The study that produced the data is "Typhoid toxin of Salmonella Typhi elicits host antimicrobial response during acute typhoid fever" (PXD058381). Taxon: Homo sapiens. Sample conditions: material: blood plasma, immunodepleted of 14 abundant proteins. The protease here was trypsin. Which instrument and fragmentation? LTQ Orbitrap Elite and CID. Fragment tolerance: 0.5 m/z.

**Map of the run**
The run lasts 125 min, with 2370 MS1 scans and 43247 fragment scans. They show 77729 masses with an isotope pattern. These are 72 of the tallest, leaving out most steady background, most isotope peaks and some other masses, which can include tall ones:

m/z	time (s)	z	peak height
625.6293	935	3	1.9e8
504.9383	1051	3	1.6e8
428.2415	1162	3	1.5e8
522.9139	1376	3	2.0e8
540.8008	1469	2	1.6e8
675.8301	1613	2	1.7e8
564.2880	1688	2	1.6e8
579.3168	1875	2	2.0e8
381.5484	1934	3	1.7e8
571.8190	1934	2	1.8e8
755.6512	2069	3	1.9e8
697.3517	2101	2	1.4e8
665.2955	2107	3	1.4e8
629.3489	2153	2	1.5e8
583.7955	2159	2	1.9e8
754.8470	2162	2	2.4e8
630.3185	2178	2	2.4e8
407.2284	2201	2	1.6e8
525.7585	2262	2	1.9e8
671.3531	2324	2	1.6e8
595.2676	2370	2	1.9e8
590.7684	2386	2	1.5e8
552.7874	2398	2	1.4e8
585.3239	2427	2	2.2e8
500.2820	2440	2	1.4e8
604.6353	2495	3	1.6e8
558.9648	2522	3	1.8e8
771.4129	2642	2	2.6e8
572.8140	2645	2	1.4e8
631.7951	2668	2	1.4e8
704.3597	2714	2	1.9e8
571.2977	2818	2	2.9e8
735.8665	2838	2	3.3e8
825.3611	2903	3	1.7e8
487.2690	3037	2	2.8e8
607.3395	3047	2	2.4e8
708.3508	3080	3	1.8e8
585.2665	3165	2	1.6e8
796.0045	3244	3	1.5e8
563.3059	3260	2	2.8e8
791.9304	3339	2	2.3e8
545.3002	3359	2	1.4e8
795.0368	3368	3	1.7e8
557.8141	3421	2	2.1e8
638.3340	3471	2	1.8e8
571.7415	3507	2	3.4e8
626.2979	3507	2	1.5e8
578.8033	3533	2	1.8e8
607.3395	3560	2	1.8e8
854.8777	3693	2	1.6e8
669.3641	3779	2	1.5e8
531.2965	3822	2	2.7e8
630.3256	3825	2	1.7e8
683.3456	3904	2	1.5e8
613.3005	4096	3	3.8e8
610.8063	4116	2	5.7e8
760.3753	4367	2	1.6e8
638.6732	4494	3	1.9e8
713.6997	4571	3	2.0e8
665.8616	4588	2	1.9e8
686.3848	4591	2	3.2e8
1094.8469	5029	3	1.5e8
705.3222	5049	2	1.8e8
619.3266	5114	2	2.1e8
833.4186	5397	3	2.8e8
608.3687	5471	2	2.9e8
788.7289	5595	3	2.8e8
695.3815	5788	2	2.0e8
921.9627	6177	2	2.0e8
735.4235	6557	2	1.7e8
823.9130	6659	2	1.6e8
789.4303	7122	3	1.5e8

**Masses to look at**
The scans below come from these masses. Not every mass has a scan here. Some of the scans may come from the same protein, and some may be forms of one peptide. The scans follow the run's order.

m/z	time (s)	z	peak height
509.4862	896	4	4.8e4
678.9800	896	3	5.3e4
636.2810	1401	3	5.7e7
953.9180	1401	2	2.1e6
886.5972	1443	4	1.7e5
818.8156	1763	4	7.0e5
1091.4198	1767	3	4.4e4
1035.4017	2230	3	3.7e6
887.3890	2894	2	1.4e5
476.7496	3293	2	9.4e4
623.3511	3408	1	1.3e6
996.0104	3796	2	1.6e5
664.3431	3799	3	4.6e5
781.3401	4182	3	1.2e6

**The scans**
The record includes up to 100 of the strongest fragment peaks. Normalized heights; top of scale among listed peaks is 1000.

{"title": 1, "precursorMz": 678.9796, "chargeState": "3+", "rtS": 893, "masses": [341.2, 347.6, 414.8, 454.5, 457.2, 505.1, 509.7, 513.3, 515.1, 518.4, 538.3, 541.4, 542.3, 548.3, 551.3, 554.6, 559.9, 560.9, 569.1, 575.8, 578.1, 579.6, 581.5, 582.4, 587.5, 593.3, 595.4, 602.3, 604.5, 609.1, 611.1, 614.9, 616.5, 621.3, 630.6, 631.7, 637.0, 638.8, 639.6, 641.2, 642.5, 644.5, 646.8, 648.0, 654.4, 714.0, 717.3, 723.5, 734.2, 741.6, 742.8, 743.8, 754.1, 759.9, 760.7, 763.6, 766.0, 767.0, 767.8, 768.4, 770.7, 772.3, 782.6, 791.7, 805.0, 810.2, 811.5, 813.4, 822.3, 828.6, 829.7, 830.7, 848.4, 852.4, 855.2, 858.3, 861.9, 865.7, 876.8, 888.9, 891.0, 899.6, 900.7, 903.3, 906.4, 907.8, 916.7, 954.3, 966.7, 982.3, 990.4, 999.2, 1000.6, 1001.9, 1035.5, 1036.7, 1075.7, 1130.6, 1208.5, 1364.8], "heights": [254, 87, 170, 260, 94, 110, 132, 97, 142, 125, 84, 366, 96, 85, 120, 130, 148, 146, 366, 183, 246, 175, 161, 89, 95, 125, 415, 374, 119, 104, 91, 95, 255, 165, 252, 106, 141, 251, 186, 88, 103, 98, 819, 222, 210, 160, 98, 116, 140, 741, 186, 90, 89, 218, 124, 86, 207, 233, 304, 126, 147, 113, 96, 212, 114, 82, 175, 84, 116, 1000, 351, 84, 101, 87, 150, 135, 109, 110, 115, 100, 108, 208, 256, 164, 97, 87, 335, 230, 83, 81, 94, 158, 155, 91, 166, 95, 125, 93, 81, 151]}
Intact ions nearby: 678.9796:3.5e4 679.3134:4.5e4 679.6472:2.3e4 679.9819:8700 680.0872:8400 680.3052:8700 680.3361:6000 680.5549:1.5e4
Likeliest peptide: KAEQC[Carbamidomethyl]C[Carbamidomethyl]EETASSISLHGK
Probability correct: 0.99
Source protein: Complement component C9 (C9, P02748)
Fragment matches:
341.2 y3
454.5 y4
541.4 y5
654.4 y6
741.6 y7
828.6 y8
899.6 y9
1000.6 y10
954.3 y17++
457.2 b4
906.4 b7
1035.5 b8
518.4 b8++
569.1 b9++
604.5 b10++
791.7 b14++
916.7 b16++
595.4 b10-H2O++
542.3 y5 M+1
742.8 y7 M+1
829.7 y8 M+1
1036.7 b8 M+1

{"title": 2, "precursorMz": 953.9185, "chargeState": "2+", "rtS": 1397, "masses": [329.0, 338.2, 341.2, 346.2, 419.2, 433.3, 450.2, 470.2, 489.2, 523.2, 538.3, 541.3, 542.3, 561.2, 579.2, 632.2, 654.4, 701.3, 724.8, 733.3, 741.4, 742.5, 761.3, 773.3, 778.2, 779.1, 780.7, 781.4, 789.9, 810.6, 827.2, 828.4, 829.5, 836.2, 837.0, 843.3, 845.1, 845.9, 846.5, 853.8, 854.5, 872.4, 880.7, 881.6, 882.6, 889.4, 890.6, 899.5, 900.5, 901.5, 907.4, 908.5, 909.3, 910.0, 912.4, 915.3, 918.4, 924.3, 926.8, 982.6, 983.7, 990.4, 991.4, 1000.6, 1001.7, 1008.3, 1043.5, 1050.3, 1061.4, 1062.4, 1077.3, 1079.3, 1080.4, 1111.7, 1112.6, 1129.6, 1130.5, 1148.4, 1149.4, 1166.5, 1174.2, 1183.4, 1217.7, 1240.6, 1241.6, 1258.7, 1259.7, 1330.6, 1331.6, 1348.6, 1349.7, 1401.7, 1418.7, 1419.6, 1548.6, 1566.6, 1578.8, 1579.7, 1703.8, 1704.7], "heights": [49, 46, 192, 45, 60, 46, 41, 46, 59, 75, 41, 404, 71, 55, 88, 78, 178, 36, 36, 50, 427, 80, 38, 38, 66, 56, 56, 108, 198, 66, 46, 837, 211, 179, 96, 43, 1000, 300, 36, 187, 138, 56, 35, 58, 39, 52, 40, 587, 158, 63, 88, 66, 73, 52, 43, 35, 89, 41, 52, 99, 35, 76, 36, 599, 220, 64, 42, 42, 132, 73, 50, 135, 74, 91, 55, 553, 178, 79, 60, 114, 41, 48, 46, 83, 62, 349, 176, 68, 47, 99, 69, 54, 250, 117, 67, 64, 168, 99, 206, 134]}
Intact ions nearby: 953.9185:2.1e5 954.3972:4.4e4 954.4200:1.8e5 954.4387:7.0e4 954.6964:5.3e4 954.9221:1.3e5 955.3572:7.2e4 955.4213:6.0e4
Against scan 1, this peptide measures about 128.09 Da lighter. Recurring here: scan 1's y3, y5, y6, y7, y8, y9 and y10. Moved by the same mass: that scan's b4 to 329.0 (b3 here), b7 to 778.2 (b6 here), b8 to 907.4 (b7 here).
Likeliest peptide: AEQC[Carbamidomethyl]C[Carbamidomethyl]EETASSISLHGK
Probability correct: 0.99
Source protein: Complement component C9 (C9, P02748)
Fragment matches:
341.2 y3
541.3 y5
654.4 y6
741.4 y7
828.4 y8
899.5 y9
1000.6 y10
1129.6 y11
1258.7 y12
1418.7 y13
1578.8 y14
789.9 y14++
853.8 y15++
918.4 y16++
329.0 b3
489.2 b4
778.2 b6
907.4 b7
1008.3 b8
1079.3 b9
1166.5 b10
1566.6 b14
1703.8 b15
523.2 y5-H2O
881.6 y9-H2O
982.6 y10-H2O
1240.6 y12-H2O
1401.7 y13-NH3
845.1 y15-H2O++
632.2 b5-NH3
761.3 b6-NH3
889.4 b7-H2O
990.4 b8-H2O
1061.4 b9-H2O
1148.4 b10-H2O
1348.6 b12-H2O
1548.6 b14-H2O
542.3 y5 M+1
742.5 y7 M+1
829.5 y8 M+1
882.6 y9-H2O M+1
900.5 y9 M+1
983.7 y10-H2O M+1
1001.7 y10 M+1
1080.4 b9 M+1
1130.5 y11 M+1
1259.7 y12 M+1
1349.7 b12-H2O M+1
1419.6 y13 M+1
1579.7 y14 M+1
1704.7 b15 M+1

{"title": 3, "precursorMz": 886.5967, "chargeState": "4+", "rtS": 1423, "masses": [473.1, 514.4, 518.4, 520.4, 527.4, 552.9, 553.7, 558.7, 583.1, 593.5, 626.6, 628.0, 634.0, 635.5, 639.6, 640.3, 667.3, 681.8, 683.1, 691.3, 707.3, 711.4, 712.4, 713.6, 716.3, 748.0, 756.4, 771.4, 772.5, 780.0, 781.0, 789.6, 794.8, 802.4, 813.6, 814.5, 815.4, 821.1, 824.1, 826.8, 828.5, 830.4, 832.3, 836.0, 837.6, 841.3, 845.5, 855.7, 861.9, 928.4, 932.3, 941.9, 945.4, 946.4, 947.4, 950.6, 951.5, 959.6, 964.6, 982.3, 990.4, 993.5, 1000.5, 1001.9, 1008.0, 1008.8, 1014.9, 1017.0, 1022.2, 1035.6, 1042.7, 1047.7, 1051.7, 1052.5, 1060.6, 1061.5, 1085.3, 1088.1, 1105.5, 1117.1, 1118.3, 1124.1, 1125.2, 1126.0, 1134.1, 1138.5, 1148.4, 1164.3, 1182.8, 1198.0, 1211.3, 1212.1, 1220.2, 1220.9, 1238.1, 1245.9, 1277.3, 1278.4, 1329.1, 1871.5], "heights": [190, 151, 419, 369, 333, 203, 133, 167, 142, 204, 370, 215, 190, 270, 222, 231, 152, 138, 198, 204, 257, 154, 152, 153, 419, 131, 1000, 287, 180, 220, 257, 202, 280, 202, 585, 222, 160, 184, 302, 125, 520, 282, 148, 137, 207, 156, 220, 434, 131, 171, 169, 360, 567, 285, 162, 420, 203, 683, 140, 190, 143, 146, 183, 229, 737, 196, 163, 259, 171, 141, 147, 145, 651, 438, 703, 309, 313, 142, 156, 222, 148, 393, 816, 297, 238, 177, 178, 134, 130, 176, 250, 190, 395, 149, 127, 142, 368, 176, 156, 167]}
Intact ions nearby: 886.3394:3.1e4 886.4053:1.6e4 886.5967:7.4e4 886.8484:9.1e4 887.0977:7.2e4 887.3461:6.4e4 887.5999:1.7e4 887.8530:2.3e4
Likeliest peptide: LRC[Carbamidomethyl]NGDNDC[Carbamidomethyl]GDFSDEDDC[Carbamidomethyl]ESEPRPPC[Carbamidomethyl]RDR
Probability correct: 0.99
Source protein: Complement component C9 (C9, P02748)
Fragment matches:
527.4 y8++
635.5 y10++
780.0 y12++
959.6 y15++
1017.0 y16++
1060.6 y17++
1134.1 y18++
794.8 y19+++
1220.2 y20++
716.3 b6
830.4 b7
945.4 b8
1105.5 b9
1277.3 b11
993.5 b17++
1245.9 b21++
1124.1 b28+++
928.4 b8-NH3
756.4 b13++ or y18+++
813.6 b14++ or y20+++
946.4 b8 M+1
1278.4 b11 M+1

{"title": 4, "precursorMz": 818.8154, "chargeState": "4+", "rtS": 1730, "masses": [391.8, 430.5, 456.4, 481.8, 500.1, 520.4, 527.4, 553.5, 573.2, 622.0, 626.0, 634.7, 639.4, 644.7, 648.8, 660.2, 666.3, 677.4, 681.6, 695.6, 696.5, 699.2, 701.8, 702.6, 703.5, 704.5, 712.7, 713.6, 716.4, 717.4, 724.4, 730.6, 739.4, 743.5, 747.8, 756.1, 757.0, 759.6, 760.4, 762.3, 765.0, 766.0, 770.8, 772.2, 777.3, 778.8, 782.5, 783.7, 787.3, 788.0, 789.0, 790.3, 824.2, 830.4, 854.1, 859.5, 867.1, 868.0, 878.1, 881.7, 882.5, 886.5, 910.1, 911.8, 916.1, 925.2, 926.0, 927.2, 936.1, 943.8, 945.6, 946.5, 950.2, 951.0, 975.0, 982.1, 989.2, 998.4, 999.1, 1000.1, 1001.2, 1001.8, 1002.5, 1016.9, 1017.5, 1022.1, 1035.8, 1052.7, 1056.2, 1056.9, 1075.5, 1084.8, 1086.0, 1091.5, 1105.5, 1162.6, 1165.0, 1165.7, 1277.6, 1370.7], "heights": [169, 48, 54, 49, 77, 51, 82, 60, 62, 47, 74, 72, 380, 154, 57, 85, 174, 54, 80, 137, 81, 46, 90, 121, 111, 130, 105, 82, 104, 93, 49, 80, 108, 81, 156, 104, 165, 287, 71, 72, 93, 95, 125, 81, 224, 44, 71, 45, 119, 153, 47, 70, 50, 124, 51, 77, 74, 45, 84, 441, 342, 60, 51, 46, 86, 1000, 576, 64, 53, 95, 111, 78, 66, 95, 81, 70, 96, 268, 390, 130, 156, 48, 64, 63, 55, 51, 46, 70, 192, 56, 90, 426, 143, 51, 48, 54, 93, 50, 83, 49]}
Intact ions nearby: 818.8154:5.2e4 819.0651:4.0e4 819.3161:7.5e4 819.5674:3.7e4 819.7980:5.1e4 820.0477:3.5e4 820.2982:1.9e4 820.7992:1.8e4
Compared with scan 3, this peptide measures about 271.13 Da lighter. Shared peaks include scan 3's b6, b7, b9 and b11. Moved by the same mass, divided by the ion's charge: scan 3's y8++ to 391.8 (y6++ here), y16++ to 881.7 (y14++ here), y17++ to 925.2 (y15++ here), y19+++ to 704.5 (y17+++ here), y20++ to 1084.8 (y18++ here).
Likeliest peptide: LRC[Carbamidomethyl]NGDNDC[Carbamidomethyl]GDFSDEDDC[Carbamidomethyl]ESEPRPPC[Carbamidomethyl]R
Probability correct: 0.99
Source protein: Complement component C9 (C9, P02748)
Fragment matches:
782.5 y6
391.8 y6++
701.8 y11++
759.6 y12++
881.7 y14++
925.2 y15++
666.3 y16+++
1056.2 y17++
704.5 y17+++
1084.8 y18++
716.4 b6
830.4 b7
1105.5 b9
1162.6 b10
1277.6 b11
639.4 b11++
712.7 b12++
756.1 b13++
998.4 y8 or y16++

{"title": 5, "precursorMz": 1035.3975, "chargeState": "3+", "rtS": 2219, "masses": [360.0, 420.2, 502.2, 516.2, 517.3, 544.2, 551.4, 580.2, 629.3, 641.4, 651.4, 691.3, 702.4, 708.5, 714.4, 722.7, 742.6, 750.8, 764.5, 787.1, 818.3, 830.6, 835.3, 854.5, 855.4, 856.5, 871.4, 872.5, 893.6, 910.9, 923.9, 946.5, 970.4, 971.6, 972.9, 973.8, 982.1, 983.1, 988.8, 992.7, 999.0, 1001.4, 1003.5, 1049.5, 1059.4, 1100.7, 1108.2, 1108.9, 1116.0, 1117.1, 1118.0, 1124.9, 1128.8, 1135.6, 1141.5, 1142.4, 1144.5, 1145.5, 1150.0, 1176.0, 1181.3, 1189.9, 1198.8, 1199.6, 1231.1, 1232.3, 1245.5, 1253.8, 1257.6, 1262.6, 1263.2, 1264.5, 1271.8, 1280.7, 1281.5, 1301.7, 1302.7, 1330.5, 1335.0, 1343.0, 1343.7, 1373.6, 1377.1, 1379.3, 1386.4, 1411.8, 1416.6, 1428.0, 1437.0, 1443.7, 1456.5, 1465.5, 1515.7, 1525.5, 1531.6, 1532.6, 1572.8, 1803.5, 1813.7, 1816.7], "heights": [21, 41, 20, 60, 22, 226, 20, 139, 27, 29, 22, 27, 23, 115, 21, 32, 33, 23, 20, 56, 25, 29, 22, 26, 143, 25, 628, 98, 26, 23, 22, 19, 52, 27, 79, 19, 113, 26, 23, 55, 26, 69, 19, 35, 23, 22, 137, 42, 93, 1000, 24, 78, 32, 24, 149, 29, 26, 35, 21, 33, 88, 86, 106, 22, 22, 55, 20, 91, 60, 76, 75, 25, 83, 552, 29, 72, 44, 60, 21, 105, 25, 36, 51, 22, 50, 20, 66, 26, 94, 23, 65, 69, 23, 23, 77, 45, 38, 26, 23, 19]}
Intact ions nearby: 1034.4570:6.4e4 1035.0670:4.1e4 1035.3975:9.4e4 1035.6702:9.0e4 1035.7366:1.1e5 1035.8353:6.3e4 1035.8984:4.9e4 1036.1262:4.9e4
Likeliest peptide: RQC[Carbamidomethyl]VPTEPC[Carbamidomethyl]EDAEDDC[Carbamidomethyl]GN[Deamidated]DFQC[Carbamidomethyl]STGR
Probability correct: 0.25
Lower-ranked matches: RQC[Carbamidomethyl]VPTEPC[Carbamidomethyl]EDAEDDC[Carbamidomethyl]GNDFQC[Carbamidomethyl]STGR picked at isotope +1 [0.10]
Source protein: Complement component C9 (C9, P02748), if the peptide is right
Fragment matches (first sequence):
420.2 y4
580.2 y5
708.5 y6
855.4 y7
970.4 y8
988.8 y17++
1280.7 y22++
1330.5 y23++
544.2 b4
641.4 b5
871.4 b7
1257.6 b10
629.3 b10++
1443.7 b12
1572.8 b13
982.1 b16++
1198.8 b20++
1343.0 b22++
1437.0 b24++
691.3 y6-NH3
1189.9 b20-H2O++
1253.8 b21-H2O++
714.4 a6
1117.1 y19++ or b19-NH3++
856.5 y7 M+1
872.5 b7 M+1
971.6 y8 M+1

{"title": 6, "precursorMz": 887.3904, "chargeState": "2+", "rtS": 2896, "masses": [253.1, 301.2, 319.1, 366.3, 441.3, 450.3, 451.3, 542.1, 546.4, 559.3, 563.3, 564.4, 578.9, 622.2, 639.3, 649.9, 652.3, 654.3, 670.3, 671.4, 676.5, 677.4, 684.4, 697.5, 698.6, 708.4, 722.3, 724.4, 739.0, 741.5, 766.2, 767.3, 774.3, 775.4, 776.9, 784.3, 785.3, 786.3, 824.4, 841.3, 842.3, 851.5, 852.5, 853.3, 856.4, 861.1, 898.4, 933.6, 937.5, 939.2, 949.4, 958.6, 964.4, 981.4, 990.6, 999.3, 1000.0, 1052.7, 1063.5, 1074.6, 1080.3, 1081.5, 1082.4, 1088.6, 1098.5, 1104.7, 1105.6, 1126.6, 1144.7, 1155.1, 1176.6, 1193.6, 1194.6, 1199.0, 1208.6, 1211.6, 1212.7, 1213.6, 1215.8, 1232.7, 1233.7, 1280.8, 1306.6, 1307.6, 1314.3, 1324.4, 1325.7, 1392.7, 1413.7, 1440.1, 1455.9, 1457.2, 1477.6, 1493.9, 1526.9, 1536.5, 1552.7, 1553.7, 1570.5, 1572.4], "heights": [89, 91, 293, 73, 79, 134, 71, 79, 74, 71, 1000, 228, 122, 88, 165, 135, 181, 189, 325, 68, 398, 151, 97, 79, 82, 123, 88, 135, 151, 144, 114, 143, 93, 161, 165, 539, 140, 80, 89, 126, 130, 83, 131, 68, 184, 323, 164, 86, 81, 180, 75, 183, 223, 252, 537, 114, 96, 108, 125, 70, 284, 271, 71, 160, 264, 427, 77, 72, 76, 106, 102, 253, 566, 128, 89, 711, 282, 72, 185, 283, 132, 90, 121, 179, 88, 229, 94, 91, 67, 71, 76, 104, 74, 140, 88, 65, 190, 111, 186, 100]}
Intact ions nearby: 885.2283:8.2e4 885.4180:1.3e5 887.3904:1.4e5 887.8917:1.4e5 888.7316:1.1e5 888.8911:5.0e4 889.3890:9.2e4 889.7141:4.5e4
Likeliest peptide: C[Pyro-carbamidomethyl]HTC[Carbamidomethyl]QNGGTVILMDGK
Probability correct: 0.70
Source protein: Complement component C9 (C9, P02748), if the peptide is right
Fragment matches:
319.1 y3
450.3 y4
563.3 y5
676.5 y6
775.4 y7
933.6 y9
990.6 y10
1104.7 y11
1232.7 y12
1392.7 y13
1493.9 y14
542.1 b4
670.3 b5
784.3 b6
841.3 b7
898.4 b8
999.3 b9
1098.5 b10
1211.6 b11
1455.9 b13
301.2 y3-H2O
546.4 y5-NH3
652.3 b5-H2O
766.2 b6-H2O
767.3 b6-NH3
981.4 b9-H2O
1193.6 b11-H2O
1194.6 b11-NH3
1306.6 b12-H2O
1307.6 b12-NH3
1552.7 b14-H2O
253.1 a2
564.4 y5 M+1
671.4 b5 M+1
677.4 y6 M+1
785.3 b6 M+1
1105.6 y11 M+1
1212.7 b11 M+1
1233.7 y12 M+1

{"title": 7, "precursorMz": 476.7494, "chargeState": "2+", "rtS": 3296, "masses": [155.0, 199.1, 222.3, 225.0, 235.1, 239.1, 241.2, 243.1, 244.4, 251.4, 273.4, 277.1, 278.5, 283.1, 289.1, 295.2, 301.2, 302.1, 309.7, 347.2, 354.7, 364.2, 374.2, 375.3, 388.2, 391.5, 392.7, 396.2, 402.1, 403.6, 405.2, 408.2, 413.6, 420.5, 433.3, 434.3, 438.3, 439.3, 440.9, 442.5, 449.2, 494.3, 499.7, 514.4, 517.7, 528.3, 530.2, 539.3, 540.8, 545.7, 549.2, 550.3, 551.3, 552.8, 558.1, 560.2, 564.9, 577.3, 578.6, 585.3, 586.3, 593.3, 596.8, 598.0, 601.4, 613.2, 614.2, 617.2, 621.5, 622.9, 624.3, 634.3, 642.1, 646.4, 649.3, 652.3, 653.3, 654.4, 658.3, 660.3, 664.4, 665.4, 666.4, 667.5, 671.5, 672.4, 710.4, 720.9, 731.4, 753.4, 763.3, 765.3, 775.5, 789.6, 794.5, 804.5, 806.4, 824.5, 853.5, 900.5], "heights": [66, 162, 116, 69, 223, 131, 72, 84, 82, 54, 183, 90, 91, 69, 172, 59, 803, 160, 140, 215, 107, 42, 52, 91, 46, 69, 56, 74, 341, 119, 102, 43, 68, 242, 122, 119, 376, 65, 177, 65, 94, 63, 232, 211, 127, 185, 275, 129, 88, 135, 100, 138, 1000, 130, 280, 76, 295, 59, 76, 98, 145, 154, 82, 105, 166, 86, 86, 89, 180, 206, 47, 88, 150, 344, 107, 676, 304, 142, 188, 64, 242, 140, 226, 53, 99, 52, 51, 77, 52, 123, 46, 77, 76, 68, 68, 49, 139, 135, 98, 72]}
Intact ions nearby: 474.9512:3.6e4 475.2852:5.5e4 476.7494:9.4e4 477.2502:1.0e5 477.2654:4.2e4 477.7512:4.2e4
Likeliest peptide: [Formyl]-MEILHPGK
Probability correct: 0.85
Source protein: Complement component C6 (C6, P13671)
Fragment matches:
301.2 y3
438.3 y4
551.3 y5
664.4 y6
289.1 b2
402.1 b3
652.3 b5
806.4 b7
775.5 y7-H2O
634.3 b5-H2O
731.4 b6-H2O
374.2 a3
624.3 a5
439.3 y4 M+1
653.3 b5 M+1

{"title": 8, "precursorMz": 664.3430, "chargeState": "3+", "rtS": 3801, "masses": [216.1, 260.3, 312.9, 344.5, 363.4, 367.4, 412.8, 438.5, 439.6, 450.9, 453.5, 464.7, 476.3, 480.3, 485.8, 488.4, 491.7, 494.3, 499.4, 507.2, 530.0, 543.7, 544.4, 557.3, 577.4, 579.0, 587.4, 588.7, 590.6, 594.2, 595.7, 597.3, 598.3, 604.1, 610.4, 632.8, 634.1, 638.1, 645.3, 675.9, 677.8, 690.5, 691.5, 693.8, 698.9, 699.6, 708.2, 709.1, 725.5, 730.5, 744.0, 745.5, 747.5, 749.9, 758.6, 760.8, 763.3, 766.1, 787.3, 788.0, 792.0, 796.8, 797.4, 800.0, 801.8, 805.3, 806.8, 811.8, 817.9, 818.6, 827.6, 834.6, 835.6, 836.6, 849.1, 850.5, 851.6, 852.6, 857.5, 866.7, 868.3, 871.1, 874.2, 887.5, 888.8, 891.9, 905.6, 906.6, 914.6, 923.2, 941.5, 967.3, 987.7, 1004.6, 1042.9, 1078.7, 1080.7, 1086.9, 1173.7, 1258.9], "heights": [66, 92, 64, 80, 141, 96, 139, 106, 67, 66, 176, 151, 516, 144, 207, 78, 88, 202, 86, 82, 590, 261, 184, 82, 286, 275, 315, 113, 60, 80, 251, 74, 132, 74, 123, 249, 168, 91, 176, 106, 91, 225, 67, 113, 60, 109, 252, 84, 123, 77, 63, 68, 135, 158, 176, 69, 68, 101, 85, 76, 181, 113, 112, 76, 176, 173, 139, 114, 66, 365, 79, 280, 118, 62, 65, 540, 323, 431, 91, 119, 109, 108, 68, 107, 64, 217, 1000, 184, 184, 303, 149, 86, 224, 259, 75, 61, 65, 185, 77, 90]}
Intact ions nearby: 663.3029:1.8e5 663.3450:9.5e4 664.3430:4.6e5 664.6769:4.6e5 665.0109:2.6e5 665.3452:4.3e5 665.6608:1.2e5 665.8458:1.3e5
Likeliest peptide: KAIGEMDNQVSQLTSELK
Probability correct: 0.99
Source protein: Collectin-11 (COLEC11, Q9BWP8)
Fragment matches:
260.3 y2
476.3 y4
577.4 y5
690.5 y6
818.6 y7
905.6 y8
453.5 y8++
1004.6 y9
811.8 y14++
499.4 b5
745.5 b7
494.3 b9++
1173.7 b11
587.4 b11++
708.2 b13++
758.6 b14++
866.7 b16++
923.2 b17++
857.5 b16-H2O++
887.5 y8-H2O or y16-H2O++
987.7 y9-NH3 or b9
691.5 y6 M+1
906.6 y8 M+1

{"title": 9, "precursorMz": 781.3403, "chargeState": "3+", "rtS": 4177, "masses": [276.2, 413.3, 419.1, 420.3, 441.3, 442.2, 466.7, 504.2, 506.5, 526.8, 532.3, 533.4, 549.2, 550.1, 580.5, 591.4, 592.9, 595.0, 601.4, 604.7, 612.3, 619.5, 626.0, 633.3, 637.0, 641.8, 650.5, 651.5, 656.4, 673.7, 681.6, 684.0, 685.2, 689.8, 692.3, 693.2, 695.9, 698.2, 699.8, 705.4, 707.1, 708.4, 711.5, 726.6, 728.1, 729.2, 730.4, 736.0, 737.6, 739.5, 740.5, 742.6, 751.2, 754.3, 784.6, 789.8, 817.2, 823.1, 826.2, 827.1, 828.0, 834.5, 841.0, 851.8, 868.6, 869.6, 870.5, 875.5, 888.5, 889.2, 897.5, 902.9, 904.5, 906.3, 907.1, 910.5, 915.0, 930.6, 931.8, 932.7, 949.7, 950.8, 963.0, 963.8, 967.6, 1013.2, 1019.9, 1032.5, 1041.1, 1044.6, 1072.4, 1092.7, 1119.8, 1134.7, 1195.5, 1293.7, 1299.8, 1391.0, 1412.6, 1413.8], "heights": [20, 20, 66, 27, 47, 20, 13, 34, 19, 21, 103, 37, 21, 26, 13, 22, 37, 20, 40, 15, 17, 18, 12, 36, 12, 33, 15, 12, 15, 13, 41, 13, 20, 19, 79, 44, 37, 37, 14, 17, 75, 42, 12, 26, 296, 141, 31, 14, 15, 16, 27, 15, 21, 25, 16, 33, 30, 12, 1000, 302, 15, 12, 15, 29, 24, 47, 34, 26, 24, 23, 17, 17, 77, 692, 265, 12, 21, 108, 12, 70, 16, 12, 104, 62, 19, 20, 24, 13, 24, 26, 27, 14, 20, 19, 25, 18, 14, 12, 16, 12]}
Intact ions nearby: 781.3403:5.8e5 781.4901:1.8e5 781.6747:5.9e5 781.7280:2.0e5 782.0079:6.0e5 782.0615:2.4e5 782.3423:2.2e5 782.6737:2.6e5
Likeliest peptide: no peptide assigned

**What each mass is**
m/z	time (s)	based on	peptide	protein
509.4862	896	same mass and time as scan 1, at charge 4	KAEQC[Carbamidomethyl]C[Carbamidomethyl]EETASSISLHGK	C9
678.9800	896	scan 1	KAEQC[Carbamidomethyl]C[Carbamidomethyl]EETASSISLHGK	C9
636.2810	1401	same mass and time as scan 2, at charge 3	AEQC[Carbamidomethyl]C[Carbamidomethyl]EETASSISLHGK	C9
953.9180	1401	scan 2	AEQC[Carbamidomethyl]C[Carbamidomethyl]EETASSISLHGK	C9
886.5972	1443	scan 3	LRC[Carbamidomethyl]NGDNDC[Carbamidomethyl]GDFSDEDDC[Carbamidomethyl]ESEPRPPC[Carbamidomethyl]RDR	C9
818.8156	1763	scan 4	LRC[Carbamidomethyl]NGDNDC[Carbamidomethyl]GDFSDEDDC[Carbamidomethyl]ESEPRPPC[Carbamidomethyl]R	C9
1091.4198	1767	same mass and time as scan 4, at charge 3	LRC[Carbamidomethyl]NGDNDC[Carbamidomethyl]GDFSDEDDC[Carbamidomethyl]ESEPRPPC[Carbamidomethyl]R	C9
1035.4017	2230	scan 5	RQC[Carbamidomethyl]VPTEPC[Carbamidomethyl]EDAEDDC[Carbamidomethyl]GN[Deamidated]DFQC[Carbamidomethyl]STGR (only a guess)	C9, if the peptide is right
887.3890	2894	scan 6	C[Pyro-carbamidomethyl]HTC[Carbamidomethyl]QNGGTVILMDGK (uncertain)	C9, if the peptide is right
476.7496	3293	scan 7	[Formyl]-MEILHPGK	C6
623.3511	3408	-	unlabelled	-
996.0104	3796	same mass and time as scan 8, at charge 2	KAIGEMDNQVSQLTSELK	COLEC11
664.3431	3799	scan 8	KAIGEMDNQVSQLTSELK	COLEC11
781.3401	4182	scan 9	unlabelled	-

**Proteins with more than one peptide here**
- Scans 1, 2, 3 and 4: 4 peptides of Complement component C9 (C9, P02748). These scans cover residues 117-145 and 250-267 of its 559 residues. Scans 5 and 6 may belong here too.